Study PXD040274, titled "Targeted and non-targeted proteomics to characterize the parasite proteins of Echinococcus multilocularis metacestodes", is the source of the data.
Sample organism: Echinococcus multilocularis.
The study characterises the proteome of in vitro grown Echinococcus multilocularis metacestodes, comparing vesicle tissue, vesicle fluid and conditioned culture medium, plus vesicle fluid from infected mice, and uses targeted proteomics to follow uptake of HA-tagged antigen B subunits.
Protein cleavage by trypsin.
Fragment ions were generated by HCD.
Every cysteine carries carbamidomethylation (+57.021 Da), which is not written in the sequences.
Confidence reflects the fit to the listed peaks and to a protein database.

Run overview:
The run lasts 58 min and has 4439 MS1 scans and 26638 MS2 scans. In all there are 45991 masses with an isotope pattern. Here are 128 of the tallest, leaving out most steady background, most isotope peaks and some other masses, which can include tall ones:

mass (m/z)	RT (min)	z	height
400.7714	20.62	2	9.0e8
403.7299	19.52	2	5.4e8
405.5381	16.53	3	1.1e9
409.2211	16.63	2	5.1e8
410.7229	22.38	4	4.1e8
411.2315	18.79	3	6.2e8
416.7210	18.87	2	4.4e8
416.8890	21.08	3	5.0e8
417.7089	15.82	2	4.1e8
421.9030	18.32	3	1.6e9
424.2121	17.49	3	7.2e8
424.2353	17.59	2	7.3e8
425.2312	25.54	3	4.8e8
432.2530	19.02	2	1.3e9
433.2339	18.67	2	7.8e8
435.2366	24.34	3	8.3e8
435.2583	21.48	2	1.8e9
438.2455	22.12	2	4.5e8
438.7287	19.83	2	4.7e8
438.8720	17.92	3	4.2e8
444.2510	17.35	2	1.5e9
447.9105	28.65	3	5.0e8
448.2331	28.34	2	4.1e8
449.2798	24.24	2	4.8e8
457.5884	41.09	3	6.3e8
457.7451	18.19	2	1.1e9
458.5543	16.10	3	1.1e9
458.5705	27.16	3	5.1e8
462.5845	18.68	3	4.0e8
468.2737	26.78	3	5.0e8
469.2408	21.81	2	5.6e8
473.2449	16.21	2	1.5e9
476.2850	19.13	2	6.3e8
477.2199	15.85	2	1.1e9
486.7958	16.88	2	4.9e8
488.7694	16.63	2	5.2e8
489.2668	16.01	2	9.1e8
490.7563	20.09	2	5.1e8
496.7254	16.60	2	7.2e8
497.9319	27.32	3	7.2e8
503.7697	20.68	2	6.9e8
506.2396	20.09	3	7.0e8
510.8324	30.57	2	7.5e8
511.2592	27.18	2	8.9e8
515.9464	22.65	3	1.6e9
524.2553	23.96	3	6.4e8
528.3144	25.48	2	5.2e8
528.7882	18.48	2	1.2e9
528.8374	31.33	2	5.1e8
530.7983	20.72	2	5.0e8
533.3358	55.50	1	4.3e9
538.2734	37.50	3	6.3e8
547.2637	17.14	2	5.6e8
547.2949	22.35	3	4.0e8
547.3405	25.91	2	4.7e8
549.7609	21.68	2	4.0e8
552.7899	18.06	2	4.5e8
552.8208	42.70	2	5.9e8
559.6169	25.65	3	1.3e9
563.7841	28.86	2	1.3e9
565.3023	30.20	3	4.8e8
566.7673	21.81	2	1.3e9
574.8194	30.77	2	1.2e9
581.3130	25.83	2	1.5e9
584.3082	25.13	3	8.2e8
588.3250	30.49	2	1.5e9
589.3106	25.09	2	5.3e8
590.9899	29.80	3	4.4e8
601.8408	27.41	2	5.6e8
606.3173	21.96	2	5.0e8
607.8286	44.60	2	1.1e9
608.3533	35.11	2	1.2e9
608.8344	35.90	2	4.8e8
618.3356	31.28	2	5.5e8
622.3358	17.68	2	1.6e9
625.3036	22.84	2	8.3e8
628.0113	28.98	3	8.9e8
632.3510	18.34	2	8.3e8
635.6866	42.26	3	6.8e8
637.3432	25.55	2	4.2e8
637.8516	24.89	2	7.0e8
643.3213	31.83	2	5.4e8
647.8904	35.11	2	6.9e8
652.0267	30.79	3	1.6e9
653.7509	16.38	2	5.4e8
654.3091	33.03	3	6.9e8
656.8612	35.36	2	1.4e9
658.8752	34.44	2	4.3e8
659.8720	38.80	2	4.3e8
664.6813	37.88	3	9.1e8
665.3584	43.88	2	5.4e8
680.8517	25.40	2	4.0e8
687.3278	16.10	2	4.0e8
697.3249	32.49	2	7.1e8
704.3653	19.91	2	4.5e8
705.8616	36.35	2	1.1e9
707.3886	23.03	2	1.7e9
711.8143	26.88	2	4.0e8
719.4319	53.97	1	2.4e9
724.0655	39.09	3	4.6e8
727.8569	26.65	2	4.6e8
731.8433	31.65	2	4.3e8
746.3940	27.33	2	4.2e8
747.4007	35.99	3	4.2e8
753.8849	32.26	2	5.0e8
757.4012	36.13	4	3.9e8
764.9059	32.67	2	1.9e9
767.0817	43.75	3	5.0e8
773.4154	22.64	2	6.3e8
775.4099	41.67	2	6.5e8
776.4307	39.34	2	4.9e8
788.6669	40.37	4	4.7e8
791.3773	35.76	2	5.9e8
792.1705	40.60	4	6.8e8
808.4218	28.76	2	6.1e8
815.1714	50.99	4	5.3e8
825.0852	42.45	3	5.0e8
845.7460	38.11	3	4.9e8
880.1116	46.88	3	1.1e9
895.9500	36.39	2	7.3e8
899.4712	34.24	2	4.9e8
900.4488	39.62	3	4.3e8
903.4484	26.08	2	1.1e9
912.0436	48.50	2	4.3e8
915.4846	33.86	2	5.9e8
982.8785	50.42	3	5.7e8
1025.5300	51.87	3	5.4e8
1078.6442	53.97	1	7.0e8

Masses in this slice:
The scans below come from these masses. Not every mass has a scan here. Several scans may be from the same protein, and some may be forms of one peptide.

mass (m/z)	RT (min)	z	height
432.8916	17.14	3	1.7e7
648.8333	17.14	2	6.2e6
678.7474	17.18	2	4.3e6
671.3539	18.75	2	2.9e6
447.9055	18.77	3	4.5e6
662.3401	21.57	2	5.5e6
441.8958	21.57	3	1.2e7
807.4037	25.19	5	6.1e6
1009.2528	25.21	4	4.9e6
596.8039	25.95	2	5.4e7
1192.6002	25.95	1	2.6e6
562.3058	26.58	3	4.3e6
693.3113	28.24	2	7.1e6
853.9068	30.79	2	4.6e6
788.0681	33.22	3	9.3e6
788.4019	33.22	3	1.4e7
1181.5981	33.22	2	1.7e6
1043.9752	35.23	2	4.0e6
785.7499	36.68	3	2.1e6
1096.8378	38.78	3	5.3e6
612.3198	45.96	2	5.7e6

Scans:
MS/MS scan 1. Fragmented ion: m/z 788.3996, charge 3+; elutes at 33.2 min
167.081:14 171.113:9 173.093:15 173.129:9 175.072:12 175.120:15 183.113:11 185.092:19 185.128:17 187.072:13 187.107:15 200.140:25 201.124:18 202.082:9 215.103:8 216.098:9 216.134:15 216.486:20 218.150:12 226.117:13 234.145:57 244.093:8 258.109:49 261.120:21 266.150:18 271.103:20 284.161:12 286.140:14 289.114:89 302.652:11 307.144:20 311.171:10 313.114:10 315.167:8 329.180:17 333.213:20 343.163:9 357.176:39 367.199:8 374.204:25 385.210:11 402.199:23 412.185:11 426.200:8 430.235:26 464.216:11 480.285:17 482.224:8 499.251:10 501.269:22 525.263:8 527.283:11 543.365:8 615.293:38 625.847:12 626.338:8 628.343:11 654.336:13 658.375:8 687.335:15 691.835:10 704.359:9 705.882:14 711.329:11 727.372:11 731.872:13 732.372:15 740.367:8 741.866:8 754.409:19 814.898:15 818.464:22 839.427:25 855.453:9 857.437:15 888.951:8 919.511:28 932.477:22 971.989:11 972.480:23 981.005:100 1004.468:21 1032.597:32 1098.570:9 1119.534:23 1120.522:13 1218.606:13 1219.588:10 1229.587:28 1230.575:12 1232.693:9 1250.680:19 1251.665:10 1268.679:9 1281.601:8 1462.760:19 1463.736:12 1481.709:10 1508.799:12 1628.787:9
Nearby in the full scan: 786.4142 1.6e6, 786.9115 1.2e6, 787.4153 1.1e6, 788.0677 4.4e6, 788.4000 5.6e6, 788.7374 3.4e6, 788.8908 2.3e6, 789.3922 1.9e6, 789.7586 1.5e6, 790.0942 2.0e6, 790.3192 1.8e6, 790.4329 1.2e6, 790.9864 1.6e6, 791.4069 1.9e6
Proposed sequence: SSNLPSVTNPDGLREDTVFVSK via the M+1 peak 0.99
Ion assignments: 234.15 y2, 333.21 y3, 480.29 y4, 1250.68 y11, 625.85 y11(2+), 1462.76 y13, 731.87 y13(2+), 839.43 y15(2+), 888.95 y16(2+), 932.48 y17(2+), 981.01 y18(2+), 175.07 b2, 289.11 b3, 402.20 b4, 499.25 b5, 216.13 y2-18, 971.99 y18-18(2+), 972.48 y18-17(2+), 271.10 b3-18, 482.22 b5-17, 261.12 a3, 374.20 a4, 266.15 int(PSV-18), 284.16 int(PSV), 286.14 int(DGL), 315.17 int(SNL), 385.21 int(PSVT), 732.37 y13(2+) isotope

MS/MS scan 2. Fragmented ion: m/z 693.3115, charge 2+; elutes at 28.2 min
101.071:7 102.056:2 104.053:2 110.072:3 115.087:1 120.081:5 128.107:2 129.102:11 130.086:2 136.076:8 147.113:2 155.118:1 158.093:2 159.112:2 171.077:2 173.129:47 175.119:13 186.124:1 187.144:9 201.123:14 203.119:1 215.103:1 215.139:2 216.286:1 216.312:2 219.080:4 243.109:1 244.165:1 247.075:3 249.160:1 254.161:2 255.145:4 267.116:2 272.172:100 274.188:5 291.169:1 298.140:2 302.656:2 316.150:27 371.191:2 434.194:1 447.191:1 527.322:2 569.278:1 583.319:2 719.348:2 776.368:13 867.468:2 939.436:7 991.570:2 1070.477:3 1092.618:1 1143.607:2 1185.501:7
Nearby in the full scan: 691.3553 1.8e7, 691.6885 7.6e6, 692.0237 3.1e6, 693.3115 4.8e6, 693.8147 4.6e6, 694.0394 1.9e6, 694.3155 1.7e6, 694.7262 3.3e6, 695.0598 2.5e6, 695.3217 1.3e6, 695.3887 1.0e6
Proposed sequence: TVDMYGGQFDPR 0.99
Ion assignments: 175.12 y1, 272.17 y2, 719.35 y6, 776.37 y7, 939.44 y8, 1070.48 y9, 1185.50 y10, 201.12 b2, 316.15 b3, 447.19 b4, 158.09 y1-17, 254.16 y2-18, 255.15 y2-17, 298.14 b3-18, 173.13 a2, 215.10 int(VD), 219.08 int(DM-28), 243.11 int(GGQ), 247.08 int(DM), 101.07 immonium Q, 104.05 immonium M, 120.08 immonium F, 136.08 immonium Y

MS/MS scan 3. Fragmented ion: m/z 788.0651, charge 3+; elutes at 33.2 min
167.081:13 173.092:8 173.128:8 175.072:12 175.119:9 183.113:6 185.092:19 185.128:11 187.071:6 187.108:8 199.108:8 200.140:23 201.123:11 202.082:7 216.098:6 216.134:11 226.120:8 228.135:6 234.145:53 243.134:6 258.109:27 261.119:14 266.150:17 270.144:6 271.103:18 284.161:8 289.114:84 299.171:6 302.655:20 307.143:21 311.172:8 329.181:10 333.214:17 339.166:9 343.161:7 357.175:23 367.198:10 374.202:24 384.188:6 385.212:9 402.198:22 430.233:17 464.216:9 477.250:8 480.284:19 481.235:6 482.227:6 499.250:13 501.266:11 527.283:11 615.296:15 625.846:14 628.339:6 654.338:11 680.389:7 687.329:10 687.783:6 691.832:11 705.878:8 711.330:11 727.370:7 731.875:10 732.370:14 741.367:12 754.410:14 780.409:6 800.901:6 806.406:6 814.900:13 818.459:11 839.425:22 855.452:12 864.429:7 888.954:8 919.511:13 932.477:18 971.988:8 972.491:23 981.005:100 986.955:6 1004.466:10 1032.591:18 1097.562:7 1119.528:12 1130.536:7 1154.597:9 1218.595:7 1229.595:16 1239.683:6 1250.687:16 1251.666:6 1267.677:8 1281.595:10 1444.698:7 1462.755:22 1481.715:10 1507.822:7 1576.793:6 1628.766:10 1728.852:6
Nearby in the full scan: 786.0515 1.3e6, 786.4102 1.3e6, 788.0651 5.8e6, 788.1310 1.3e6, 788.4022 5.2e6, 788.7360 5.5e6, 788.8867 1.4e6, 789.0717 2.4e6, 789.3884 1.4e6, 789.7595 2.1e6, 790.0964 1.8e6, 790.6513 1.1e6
Proposed sequence: SSNLPSVTNPDGLREDTVFVSK 0.99
Ion assignments: 234.15 y2, 333.21 y3, 480.28 y4, 680.39 y6, 1250.69 y11, 625.85 y11(2+), 1462.76 y13, 731.88 y13(2+), 1576.79 y14, 839.43 y15(2+), 888.95 y16(2+), 932.48 y17(2+), 981.01 y18(2+), 175.07 b2, 289.11 b3, 402.20 b4, 499.25 b5, 216.13 y2-18, 971.99 y18-18(2+), 972.49 y18-17(2+), 271.10 b3-18, 384.19 b4-18, 481.24 b5-18, 482.23 b5-17, 261.12 a3, 374.20 a4, 167.08 int(PS-18), 173.13 int(VT-28), 183.11 int(VT-18), 185.09 int(PS), 187.11 int(SV), 200.14 int(NL-28), 201.12 int(VT), 202.08 int(SN), 216.10 int(TN), 228.14 int(NL), 266.15 int(PSV-18), 284.16 int(PSV), 732.37 y13(2+) isotope
Likely interfering peptide: ADAVVFDAVADAPDAK (2+, m/z 787.89): 187.07 b2, 258.11 b3, 357.18 b4, 501.27 y5, 687.33 y7, 1119.53 y11, 1218.60 y12

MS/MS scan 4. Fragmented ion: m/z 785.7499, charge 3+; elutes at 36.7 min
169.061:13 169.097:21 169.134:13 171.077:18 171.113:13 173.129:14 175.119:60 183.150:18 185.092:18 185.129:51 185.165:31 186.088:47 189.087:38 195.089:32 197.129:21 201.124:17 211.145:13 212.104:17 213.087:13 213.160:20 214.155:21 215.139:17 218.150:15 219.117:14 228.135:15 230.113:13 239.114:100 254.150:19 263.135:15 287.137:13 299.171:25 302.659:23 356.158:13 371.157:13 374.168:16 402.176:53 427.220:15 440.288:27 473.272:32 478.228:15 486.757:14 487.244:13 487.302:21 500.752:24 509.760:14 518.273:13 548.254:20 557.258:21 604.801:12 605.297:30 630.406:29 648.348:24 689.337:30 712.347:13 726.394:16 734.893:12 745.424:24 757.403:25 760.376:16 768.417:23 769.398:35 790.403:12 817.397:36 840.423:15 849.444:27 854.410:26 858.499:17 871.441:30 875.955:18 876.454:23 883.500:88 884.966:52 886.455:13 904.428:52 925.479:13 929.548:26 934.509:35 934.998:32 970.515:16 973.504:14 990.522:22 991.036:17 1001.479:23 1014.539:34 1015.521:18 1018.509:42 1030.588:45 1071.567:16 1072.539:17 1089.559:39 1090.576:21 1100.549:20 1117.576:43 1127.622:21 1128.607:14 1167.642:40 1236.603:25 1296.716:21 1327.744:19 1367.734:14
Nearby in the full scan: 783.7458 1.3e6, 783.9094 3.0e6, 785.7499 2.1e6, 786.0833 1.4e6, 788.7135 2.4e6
Proposed sequence: STGQLVATQTAEHTALDAATLVR via the M+1 peak 0.99
Ion assignments: 175.12 y1, 630.41 y6, 745.42 y7, 858.50 y8, 929.55 y9, 1030.59 y10, 1167.64 y11, 1296.72 y12, 1367.73 y13, 734.89 y14(2+), 849.44 y16(2+), 884.97 y17(2+), 934.51 y18(2+), 991.04 y19(2+), 189.09 b2, 374.17 b4, 487.24 b5, 886.46 b9, 1090.58 b22(2+), 790.40 y15-17(2+), 840.42 y16-18(2+), 875.96 y17-18(2+), 876.45 y17-17(2+), 925.48 y18-18(2+), 171.08 b2-18, 356.16 b4-18, 854.41 b17-17(2+), 287.14 int(TGQ), 299.17 int(GQL)

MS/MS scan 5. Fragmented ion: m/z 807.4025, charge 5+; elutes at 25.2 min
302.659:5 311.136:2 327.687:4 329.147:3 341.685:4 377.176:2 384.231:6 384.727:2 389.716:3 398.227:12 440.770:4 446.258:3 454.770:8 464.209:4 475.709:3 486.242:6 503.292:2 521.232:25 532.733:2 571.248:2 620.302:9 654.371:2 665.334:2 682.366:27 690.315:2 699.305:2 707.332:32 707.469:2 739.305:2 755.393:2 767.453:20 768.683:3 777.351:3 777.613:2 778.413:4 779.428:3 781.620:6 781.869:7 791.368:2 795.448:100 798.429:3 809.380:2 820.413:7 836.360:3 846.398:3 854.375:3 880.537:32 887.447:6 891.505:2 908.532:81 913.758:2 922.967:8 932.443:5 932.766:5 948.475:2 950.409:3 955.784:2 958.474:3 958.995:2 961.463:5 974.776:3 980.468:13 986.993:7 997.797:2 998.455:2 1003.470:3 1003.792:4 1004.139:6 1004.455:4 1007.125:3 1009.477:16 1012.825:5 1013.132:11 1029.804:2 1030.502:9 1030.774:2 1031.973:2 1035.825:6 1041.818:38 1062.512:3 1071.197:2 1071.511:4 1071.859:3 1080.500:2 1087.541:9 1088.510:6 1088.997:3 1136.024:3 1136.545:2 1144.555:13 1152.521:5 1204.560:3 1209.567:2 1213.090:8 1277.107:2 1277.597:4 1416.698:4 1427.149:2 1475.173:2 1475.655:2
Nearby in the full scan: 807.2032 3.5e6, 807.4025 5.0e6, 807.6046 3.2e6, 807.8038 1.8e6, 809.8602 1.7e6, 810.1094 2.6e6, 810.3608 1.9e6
Proposed sequence: NSQRPVIIPSGSGGQQHNNSGAASNRPGSLNQLSVGSSDR via the M+2 peak 0.95
Ion assignments: 377.18 y3, 464.21 y4, 521.23 y5, 620.30 y6, 707.33 y7, 820.41 y8, 948.48 y9, 1062.51 y10, 1416.70 y14, 887.45 y17(2+), 922.97 y18(2+), 958.47 y19(2+), 986.99 y20(2+), 1030.50 y21(2+), 1087.54 y22(2+), 1144.56 y23(2+), 1213.09 y24(2+), 1277.11 y25(2+), 932.44 y28(3+), 961.46 y29(3+), 980.47 y30(3+), 1009.48 y31(3+), 1041.82 y32(3+), 486.24 b4, 682.37 b6, 341.69 b6(2+), 795.45 b7, 398.23 b7(2+), 908.53 b8, 454.77 b8(2+), 503.29 b9(2+), 1071.20 b32(3+), 690.32 y7-17, 1136.02 y23-17(2+), 1204.56 y24-17(2+), 665.33 b6-17, 778.41 b7-17, 389.72 b7-17(2+), 891.51 b8-17, 446.26 b8-17(2+), 654.37 a6, 767.45 a7, 880.54 a8, 329.15 int(PSGS)

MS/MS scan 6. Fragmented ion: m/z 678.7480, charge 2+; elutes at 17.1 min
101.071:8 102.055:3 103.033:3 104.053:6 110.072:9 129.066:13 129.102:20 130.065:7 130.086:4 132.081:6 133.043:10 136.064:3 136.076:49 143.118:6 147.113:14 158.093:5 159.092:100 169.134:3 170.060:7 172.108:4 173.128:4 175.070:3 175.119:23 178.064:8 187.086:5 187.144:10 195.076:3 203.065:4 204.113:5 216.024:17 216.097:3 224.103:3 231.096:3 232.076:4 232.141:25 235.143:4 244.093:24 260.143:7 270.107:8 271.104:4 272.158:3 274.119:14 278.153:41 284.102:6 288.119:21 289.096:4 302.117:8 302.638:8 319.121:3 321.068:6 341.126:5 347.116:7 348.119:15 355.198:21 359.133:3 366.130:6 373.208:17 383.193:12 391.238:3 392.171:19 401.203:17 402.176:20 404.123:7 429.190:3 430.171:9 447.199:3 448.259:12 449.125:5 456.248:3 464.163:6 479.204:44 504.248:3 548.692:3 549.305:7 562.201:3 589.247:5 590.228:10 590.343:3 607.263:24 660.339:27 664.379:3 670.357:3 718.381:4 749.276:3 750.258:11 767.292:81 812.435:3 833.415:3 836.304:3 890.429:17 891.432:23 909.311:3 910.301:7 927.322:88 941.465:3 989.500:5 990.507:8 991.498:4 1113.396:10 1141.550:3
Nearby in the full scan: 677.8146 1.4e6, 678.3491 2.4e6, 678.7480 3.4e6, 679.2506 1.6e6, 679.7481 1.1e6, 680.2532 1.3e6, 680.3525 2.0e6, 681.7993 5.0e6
Proposed sequence: AGDWCCQSCGR 0.99
Ion assignments: 175.12 y1, 232.14 y2, 392.17 y3, 479.20 y4, 607.26 y5, 767.29 y6, 927.32 y7, 464.16 y7(2+), 1113.40 y8, 129.07 b2, 244.09 b3, 430.17 b4, 158.09 y1-17, 589.25 y5-18, 749.28 y6-18, 909.31 y7-18, 910.30 y7-17, 548.69 y8-17(2+), 101.07 a2, 216.10 a3, 402.18 a4, 289.10 int(CQ), 319.12 int(WC-28), 321.07 int(CC), 347.12 int(WC), 359.13 int(GDW), 449.13 int(CCQ), 133.04 immonium C(cam), 159.09 immonium W

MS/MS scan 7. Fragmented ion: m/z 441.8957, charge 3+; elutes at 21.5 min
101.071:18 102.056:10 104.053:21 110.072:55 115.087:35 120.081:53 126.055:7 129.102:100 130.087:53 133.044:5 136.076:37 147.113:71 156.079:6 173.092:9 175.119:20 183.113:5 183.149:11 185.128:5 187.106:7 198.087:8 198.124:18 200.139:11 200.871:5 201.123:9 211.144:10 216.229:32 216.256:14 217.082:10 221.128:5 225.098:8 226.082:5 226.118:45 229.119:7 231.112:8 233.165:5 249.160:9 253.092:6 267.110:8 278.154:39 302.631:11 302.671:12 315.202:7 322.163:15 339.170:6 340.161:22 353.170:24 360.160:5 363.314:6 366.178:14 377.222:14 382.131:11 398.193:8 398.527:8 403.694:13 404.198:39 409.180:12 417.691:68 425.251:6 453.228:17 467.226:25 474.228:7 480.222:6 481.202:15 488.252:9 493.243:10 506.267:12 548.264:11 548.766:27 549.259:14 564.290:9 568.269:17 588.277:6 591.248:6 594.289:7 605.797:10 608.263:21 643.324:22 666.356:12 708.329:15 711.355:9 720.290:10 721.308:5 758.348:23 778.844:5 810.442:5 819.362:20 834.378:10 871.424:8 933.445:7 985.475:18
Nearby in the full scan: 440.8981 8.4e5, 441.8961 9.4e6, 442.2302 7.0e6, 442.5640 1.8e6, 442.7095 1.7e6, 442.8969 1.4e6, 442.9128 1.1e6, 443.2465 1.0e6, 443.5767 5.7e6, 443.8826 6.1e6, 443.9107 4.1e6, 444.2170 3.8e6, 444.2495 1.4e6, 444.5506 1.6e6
Proposed sequence: LPQNIDHEVMK 0.99
Ion assignments: 147.11 y1, 278.15 y2, 377.22 y3, 506.27 y4, 643.32 y5, 322.16 y5(2+), 758.35 y6, 871.42 y7, 985.48 y8, 493.24 y8(2+), 605.80 y10(2+), 404.20 y10(3+), 211.14 b2, 474.23 b8(2+), 129.10 y1-18, 130.09 y1-17, 488.25 y4-18, 548.26 y9-18(2+), 548.77 y9-17(2+), 183.15 a2, 340.16 int(PQN), 360.16 int(EVM), 366.18 int(IDH), 480.22 int(NIDH), 481.20 int(DHEV), 568.27 int(PQNID), 101.07 immonium Q, 102.06 immonium E, 104.05 immonium M, 110.07 immonium H

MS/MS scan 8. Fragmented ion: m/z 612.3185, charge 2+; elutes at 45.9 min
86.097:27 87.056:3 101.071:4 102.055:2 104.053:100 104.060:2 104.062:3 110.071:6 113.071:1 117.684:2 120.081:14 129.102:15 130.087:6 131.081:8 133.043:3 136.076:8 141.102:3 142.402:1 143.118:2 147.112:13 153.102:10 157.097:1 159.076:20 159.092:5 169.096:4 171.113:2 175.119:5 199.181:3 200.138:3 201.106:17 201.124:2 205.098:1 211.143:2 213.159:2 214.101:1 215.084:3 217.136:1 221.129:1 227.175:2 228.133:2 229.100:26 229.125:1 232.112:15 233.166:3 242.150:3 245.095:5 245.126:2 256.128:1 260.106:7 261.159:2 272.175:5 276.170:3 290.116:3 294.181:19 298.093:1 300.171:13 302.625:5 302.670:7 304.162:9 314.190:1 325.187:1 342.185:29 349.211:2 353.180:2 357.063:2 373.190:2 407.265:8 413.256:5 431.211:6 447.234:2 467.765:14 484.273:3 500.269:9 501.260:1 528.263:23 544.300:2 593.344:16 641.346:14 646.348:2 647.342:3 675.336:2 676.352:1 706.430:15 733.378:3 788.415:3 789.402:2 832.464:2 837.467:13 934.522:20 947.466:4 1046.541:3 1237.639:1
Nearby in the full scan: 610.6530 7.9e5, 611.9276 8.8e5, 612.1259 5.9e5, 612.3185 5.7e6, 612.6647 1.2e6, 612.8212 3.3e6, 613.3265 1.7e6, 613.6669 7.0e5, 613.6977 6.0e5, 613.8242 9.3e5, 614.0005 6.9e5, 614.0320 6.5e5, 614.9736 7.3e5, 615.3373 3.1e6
Proposed sequence: TGMPMIWIFK 0.99
Ion assignments: 147.11 y1, 294.18 y2, 407.27 y3, 593.34 y4, 706.43 y5, 837.47 y6, 934.52 y7, 467.77 y7(2+), 159.08 b2, 290.12 b3, 129.10 y1-18, 130.09 y1-17, 276.17 y2-18, 131.08 a2, 201.11 int(MP-28), 229.10 int(MP), 233.17 int(IF-28), 261.16 int(IF), 272.18 int(IW-28), 300.17 int(IW), 342.19 int(PMI), 413.26 int(IWI), 431.21 int(MIW), 528.26 int(PMIW), 641.35 int(PMIWI), 788.42 int(PMIWIF), 86.10 immonium L/I, 104.05 immonium M, 120.08 immonium F, 159.09 immonium W

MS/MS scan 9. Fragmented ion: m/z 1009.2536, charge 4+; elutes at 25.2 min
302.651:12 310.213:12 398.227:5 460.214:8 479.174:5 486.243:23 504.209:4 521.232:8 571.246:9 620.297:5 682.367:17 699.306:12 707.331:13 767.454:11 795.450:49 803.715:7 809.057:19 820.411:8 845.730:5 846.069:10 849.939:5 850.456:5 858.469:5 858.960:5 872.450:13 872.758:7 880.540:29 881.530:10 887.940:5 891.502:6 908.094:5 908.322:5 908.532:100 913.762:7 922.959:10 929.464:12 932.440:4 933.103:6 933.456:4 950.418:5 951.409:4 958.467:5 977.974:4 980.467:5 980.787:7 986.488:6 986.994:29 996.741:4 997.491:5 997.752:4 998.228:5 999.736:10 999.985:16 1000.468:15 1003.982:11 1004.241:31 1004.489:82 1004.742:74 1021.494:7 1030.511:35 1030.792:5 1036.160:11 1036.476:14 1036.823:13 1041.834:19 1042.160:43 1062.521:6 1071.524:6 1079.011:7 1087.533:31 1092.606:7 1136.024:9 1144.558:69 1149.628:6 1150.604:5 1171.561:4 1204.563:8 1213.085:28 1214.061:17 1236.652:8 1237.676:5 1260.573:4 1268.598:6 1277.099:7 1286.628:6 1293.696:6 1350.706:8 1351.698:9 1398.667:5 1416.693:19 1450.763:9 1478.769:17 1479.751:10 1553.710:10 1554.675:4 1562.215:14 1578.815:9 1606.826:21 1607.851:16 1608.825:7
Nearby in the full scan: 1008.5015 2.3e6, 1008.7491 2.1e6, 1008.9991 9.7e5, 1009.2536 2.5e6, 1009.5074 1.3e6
Proposed sequence: NSQRPVIIPSGSGGQQHNNSGAASNRPGSLNQLSVGSSDR via the M+3 peak 0.99
Ion assignments: 521.23 y5, 620.30 y6, 707.33 y7, 820.41 y8, 1062.52 y10, 1416.69 y14, 922.96 y18(2+), 958.47 y19(2+), 986.99 y20(2+), 1030.51 y21(2+), 1087.53 y22(2+), 1144.56 y23(2+), 1213.09 y24(2+), 809.06 y24(3+), 1277.10 y25(2+), 932.44 y28(3+), 980.47 y30(3+), 1562.22 y32(2+), 1041.83 y32(3+), 486.24 b4, 682.37 b6, 795.45 b7, 398.23 b7(2+), 908.53 b8, 1092.61 b10, 1149.63 b11, 1236.65 b12, 1293.70 b13, 1350.71 b14, 1478.77 b15, 1606.83 b16, 872.45 b17(2+), 929.46 b18(2+), 986.49 b19(2+), 504.21 y5-17, 1079.01 y22-17(2+), 1136.02 y23-17(2+), 1204.56 y24-17(2+), 1268.60 y25-17(2+), 1553.71 y32-17(2+), 891.50 b8-17, 977.97 b19-17(2+), 1021.49 b20-17(2+), 767.45 a7, 880.54 a8, 1003.98 p-18(4+), 1004.24 p-17(4+), 310.21 int(PVI), 1004.49 p-17(4+) isotope, 1004.74 p-17(4+) 2nd isotope, 1042.16 y32(3+) isotope, 1351.70 b14 isotope

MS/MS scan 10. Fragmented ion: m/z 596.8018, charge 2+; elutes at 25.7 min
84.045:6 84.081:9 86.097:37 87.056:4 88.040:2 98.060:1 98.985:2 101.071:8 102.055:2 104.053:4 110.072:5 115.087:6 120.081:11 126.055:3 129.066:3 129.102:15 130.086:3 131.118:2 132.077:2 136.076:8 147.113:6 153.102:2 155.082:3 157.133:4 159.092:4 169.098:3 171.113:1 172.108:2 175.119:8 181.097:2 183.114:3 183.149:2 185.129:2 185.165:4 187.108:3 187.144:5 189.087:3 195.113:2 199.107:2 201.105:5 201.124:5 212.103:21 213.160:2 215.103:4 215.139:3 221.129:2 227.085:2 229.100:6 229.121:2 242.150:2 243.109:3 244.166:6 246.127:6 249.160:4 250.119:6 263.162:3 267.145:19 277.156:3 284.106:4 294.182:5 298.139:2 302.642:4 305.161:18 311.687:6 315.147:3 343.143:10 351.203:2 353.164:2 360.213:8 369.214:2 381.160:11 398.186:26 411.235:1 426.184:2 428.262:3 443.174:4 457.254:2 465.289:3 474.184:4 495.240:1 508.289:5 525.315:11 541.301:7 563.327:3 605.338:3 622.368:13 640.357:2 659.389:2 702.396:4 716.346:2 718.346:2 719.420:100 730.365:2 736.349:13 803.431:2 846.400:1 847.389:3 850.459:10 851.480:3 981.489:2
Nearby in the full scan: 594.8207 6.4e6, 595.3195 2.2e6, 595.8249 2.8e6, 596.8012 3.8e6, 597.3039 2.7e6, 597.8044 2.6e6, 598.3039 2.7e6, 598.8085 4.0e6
Proposed sequence: GGPMMPPPPGVR 0.99
Ion assignments: 175.12 y1, 428.26 y4, 525.32 y5, 622.37 y6, 311.69 y6(2+), 719.42 y7, 360.21 y7(2+), 850.46 y8, 212.10 b3, 343.14 b4, 474.18 b5, 411.24 y4-17, 508.29 y5-17, 605.34 y6-17, 702.40 y7-17, 87.06 a2, 315.15 a4, 351.20 int(PPGV), 104.05 immonium M

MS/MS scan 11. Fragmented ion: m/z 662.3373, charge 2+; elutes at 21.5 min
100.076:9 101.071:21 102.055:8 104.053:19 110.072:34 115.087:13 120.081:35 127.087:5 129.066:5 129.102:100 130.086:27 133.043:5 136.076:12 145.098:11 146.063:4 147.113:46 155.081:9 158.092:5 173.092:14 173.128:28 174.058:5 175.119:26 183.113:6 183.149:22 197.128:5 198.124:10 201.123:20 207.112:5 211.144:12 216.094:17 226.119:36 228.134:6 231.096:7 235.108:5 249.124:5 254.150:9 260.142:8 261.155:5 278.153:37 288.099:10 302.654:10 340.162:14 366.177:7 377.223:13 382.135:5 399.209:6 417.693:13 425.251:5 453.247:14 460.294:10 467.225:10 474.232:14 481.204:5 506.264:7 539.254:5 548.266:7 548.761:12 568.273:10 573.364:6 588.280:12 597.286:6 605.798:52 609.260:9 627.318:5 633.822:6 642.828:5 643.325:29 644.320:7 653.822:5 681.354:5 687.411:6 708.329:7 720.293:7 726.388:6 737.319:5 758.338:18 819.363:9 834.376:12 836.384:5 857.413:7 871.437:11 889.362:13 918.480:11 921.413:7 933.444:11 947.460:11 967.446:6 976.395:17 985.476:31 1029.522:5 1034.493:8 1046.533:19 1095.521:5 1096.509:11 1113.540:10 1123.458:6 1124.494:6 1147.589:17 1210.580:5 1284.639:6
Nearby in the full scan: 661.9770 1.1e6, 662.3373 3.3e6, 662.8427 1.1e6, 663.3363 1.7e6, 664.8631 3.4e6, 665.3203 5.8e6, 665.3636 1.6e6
The same neutral mass as scan 7, in a different charge state and at about the same time. The peaks in common include scan 7's y1, y2, y3, y4, y5, y7, y8 and y10(2+).
Proposed sequence: LPQNIDHEVMK 0.99
Ion assignments: 147.11 y1, 278.15 y2, 377.22 y3, 506.26 y4, 643.33 y5, 871.44 y7, 985.48 y8, 1113.54 y9, 1210.58 y10, 605.80 y10(2+), 211.14 b2, 453.25 b4, 681.35 b6, 947.46 b8, 474.23 b8(2+), 1046.53 b9, 129.10 y1-18, 130.09 y1-17, 260.14 y2-18, 1095.52 y9-18, 1096.51 y9-17, 548.27 y9-18(2+), 548.76 y9-17(2+), 597.29 y10-17(2+), 183.15 a2, 425.25 a4, 653.82 p-17(2+), 340.16 int(PQN), 366.18 int(IDH), 382.14 int(DHE), 481.20 int(DHEV), 568.27 int(PQNID), 101.07 immonium Q, 102.06 immonium E, 104.05 immonium M, 110.07 immonium H

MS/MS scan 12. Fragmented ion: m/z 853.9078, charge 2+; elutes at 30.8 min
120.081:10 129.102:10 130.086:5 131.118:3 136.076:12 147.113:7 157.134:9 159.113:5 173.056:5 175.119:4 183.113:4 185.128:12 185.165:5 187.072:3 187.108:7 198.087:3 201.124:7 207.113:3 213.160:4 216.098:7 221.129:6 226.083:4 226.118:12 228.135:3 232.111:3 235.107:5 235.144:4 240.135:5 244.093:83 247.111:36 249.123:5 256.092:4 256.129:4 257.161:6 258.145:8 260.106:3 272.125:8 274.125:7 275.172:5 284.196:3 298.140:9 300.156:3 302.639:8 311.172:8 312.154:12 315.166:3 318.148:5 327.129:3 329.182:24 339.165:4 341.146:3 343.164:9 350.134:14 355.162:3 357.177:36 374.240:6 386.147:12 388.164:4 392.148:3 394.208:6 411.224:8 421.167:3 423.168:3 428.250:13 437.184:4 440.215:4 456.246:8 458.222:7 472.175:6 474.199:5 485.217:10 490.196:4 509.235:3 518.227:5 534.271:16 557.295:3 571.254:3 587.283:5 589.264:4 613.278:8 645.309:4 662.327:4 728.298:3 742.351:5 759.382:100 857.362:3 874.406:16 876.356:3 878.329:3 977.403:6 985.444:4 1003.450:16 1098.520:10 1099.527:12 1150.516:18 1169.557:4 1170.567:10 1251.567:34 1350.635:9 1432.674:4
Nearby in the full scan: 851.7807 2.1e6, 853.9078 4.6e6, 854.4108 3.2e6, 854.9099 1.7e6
Proposed sequence: GDALVTFEDPQCVQK 0.99
Ion assignments: 147.11 y1, 275.17 y2, 374.24 y3, 534.27 y4, 662.33 y5, 759.38 y6, 874.41 y7, 1003.45 y8, 1150.52 y9, 1251.57 y10, 1350.64 y11, 173.06 b2, 244.09 b3, 357.18 b4, 456.25 b5, 557.30 b6, 129.10 y1-18, 130.09 y1-17, 257.16 y2-18, 258.15 y2-17, 645.31 y5-17, 742.35 y6-17, 985.44 y8-18, 226.08 b3-18, 339.17 b4-18, 216.10 a3, 329.18 a4, 428.25 a5, 157.13 int(AL-28), 183.11 int(VT-18), 185.13 int(AL), 185.17 int(LV-28), 187.07 int(DA), 201.12 int(VT), 213.16 int(LV), 221.13 int(TF-28), 226.12 int(PQ), 228.14 int(VQ), 232.11 int(CV-28), 249.12 int(TF), 260.11 int(CV), 284.20 int(ALV), 300.16 int(DAL), 341.15 int(DPQ), 386.15 int(PQC), 388.16 int(QCV), 392.15 int(FED), 485.22 int(PQCV), 613.28 int(PQCVQ), 120.08 immonium F

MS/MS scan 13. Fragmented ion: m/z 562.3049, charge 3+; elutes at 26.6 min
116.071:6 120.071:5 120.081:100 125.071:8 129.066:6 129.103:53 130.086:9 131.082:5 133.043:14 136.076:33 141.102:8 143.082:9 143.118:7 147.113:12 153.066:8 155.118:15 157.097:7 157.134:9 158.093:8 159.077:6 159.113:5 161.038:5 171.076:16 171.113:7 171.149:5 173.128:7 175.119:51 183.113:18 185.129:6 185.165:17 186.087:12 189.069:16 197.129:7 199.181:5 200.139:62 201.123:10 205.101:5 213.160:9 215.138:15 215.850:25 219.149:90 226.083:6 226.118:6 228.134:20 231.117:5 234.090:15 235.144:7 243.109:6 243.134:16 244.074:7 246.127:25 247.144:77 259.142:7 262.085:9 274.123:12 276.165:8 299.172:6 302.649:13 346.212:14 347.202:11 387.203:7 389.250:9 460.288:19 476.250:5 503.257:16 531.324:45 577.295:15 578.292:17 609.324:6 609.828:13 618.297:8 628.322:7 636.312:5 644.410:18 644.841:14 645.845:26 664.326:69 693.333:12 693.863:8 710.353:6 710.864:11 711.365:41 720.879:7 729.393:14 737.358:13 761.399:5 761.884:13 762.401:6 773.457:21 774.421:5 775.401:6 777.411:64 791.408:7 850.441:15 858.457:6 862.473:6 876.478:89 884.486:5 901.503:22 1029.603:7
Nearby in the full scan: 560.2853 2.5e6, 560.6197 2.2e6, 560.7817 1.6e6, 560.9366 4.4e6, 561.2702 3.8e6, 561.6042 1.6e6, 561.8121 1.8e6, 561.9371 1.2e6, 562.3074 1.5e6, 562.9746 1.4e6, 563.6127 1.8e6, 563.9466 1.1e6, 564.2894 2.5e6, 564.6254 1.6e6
Proposed sequence: NLANQDKQEIAALTR 0.99
Ion assignments: 175.12 y1, 276.17 y2, 389.25 y3, 460.29 y4, 531.32 y5, 644.41 y6, 773.46 y7, 901.50 y8, 1029.60 y9, 693.86 y12(2+), 729.39 y13(2+), 228.13 b2, 299.17 b3, 158.09 y1-17, 259.14 y2-17, 884.49 y8-17, 720.88 y13-17(2+), 777.41 y14-17(2+), 200.14 a2

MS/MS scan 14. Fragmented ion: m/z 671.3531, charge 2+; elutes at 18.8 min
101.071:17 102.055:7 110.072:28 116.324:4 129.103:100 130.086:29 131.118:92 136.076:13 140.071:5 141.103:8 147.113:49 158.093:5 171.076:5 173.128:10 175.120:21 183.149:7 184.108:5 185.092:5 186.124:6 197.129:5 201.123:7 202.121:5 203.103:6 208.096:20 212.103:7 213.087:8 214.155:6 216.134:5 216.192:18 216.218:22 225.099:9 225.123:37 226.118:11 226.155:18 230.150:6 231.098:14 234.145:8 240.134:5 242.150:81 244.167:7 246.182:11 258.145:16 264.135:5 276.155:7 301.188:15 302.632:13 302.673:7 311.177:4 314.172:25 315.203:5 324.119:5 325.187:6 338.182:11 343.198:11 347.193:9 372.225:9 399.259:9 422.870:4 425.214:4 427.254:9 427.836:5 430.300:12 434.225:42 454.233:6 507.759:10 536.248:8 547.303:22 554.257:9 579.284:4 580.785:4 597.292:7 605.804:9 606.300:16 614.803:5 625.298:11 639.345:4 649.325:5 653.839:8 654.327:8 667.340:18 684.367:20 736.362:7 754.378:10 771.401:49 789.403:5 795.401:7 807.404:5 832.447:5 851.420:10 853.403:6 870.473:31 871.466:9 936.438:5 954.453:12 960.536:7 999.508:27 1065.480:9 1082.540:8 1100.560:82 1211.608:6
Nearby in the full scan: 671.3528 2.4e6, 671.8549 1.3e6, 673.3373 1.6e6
Proposed sequence: LQTEVSHLSAEK 0.99
Ion assignments: 147.11 y1, 276.16 y2, 347.19 y3, 434.23 y4, 684.37 y6, 771.40 y7, 870.47 y8, 999.51 y9, 1100.56 y10, 242.15 b2, 343.20 b3, 795.40 b7, 129.10 y1-18, 130.09 y1-17, 258.15 y2-18, 667.34 y6-17, 754.38 y7-17, 1082.54 y10-18, 605.80 y11-18(2+), 606.30 y11-17(2+), 225.12 b2-17, 325.19 b3-18, 454.23 b4-18, 214.16 a2, 315.20 a3, 173.13 int(LS-28), 201.12 int(LS), 203.10 int(TE-28), 213.09 int(TE-18), 225.10 int(SH), 231.10 int(TE), 338.18 int(SHL), 425.21 int(SHLS), 101.07 immonium Q, 102.06 immonium E, 110.07 immonium H

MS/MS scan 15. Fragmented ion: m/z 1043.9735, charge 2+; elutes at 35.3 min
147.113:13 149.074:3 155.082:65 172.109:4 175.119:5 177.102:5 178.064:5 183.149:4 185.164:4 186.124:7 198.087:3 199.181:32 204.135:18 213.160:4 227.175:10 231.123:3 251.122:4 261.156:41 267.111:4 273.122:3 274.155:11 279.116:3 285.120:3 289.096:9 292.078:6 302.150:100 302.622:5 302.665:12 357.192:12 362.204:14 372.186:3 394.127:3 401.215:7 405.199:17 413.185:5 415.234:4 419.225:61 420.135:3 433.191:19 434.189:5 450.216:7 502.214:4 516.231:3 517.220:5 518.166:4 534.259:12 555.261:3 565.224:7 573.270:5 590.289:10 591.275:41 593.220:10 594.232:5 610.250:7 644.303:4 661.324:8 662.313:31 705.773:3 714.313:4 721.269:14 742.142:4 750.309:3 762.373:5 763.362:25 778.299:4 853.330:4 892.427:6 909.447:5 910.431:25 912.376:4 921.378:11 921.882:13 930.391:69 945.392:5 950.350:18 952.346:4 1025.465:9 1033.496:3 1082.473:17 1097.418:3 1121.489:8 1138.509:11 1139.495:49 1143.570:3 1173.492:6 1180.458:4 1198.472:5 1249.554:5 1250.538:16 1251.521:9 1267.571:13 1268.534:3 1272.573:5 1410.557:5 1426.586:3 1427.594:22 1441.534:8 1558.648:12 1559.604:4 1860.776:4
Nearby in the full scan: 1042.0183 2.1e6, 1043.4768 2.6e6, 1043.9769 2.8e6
Proposed sequence: unknown
Part of the spectrum fits: IIPGFMCQGGDFTAGNGTGGK (2+, m/z 1042.98): 147.11 y1, 204.14 y2, 227.18 b2, 261.16 y3, 362.20 y4, 419.23 y5, 590.29 y7, 661.32 y8, 762.37 y9, 909.45 y10, 1138.51 y13

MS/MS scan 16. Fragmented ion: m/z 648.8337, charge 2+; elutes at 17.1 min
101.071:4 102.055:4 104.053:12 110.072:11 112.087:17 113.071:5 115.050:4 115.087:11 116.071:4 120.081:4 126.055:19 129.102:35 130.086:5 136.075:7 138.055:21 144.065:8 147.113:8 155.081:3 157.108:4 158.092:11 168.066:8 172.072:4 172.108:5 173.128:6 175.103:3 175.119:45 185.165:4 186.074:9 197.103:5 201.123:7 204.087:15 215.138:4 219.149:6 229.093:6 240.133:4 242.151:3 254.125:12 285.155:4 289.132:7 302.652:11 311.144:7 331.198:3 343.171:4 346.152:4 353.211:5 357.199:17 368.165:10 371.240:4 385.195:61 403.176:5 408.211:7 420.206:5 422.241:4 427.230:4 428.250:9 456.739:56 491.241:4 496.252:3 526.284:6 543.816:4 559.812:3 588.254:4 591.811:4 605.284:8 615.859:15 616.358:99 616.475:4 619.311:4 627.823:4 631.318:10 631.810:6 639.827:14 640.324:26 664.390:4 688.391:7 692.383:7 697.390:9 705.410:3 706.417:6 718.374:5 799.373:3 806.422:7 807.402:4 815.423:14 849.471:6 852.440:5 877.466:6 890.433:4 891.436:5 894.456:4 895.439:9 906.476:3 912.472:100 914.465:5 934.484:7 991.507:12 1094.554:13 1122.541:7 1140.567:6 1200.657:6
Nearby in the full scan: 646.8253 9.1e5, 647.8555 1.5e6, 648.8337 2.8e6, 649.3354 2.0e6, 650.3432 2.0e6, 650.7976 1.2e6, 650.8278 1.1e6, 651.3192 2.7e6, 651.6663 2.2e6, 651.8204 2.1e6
Proposed sequence: GGGGRPPINAGGMR 0.99
Ion assignments: 175.12 y1, 420.21 y4, 491.24 y5, 605.28 y6, 718.37 y7, 815.42 y8, 408.21 y8(2+), 912.47 y9, 456.74 y9(2+), 591.81 y12(2+), 115.05 b2, 172.07 b3, 229.09 b4, 385.20 b5, 692.38 b8, 806.42 b9, 877.47 b10, 934.48 b11, 991.51 b12, 496.25 b12(2+), 1122.54 b13, 157.11 y1-18, 158.09 y1-17, 289.13 y2-17, 346.15 y3-17, 403.18 y4-17, 588.25 y6-17, 895.44 y9-17, 526.28 y10-17(2+), 368.17 b5-17, 357.20 a5, 664.39 a8, 849.47 a10, 1094.55 a13, 639.83 p-18(2+), 640.32 p-17(2+), 422.24 int(PPIN), 104.05 immonium M, 112.09 immonium R-17

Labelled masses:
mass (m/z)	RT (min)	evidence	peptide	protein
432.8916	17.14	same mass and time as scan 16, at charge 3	GGGGRPPINAGGMR	RNA binding protein EWS (A0A068YD99)
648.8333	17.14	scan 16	GGGGRPPINAGGMR	RNA binding protein EWS (A0A068YD99)
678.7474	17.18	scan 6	AGDWCCQSCGR	RNA binding protein EWS (A0A068YD99)
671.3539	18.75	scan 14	LQTEVSHLSAEK	Dynactin subunit 1 (A0A068XU45)
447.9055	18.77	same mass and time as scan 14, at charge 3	LQTEVSHLSAEK	Dynactin subunit 1 (A0A068XU45)
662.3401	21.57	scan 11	LPQNIDHEVMK	RNA binding protein EWS (A0A068YD99)
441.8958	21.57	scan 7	LPQNIDHEVMK	RNA binding protein EWS (A0A068YD99)
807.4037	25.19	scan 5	NSQRPVIIPSGSGGQQHNNSGAASNRPGSLNQLSVGSSDR via the M+2 peak	RNA binding protein EWS (A0A068YD99)
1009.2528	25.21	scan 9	NSQRPVIIPSGSGGQQHNNSGAASNRPGSLNQLSVGSSDR via the M+3 peak	RNA binding protein EWS (A0A068YD99)
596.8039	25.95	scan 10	GGPMMPPPPGVR	RNA binding protein EWS (A0A068YD99)
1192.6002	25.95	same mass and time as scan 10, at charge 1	GGPMMPPPPGVR	RNA binding protein EWS (A0A068YD99)
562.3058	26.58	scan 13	NLANQDKQEIAALTR	Dynactin subunit 1 (A0A068XU45)
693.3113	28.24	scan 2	TVDMYGGQFDPR	RNA binding protein EWS (A0A068YD99)
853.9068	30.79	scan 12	GDALVTFEDPQCVQK	RNA binding protein EWS (A0A068YD99)
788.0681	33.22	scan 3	SSNLPSVTNPDGLREDTVFVSK	RNA binding protein EWS (A0A068YD99)
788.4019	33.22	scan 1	SSNLPSVTNPDGLREDTVFVSK via the M+1 peak	RNA binding protein EWS (A0A068YD99)
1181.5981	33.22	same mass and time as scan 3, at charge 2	SSNLPSVTNPDGLREDTVFVSK	RNA binding protein EWS (A0A068YD99)
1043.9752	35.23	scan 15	not assigned	-
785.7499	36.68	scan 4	STGQLVATQTAEHTALDAATLVR via the M+1 peak	Dynactin subunit 1 (A0A068XU45)
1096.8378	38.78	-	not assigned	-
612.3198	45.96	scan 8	TGMPMIWIFK	RNA binding protein EWS (A0A068YD99)

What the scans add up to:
- Scans 1, 2, 3, 5, 6, 7, 8, 9, 10, 11, 12 and 16: 9 peptides of RNA binding protein EWS (EmuJ_001020700, A0A068YD99). These scans cover residues 186-218, 233-242, 249-263, 285-336, 345-358, 368-378 and 439-450 of its 494 residues.
- Scans 4, 13 and 14: 3 peptides of Dynactin subunit 1 (EmuJ_001179500, A0A068XU45). These scans cover residues 408-422, 427-438 and 938-960 of its 1407 residues.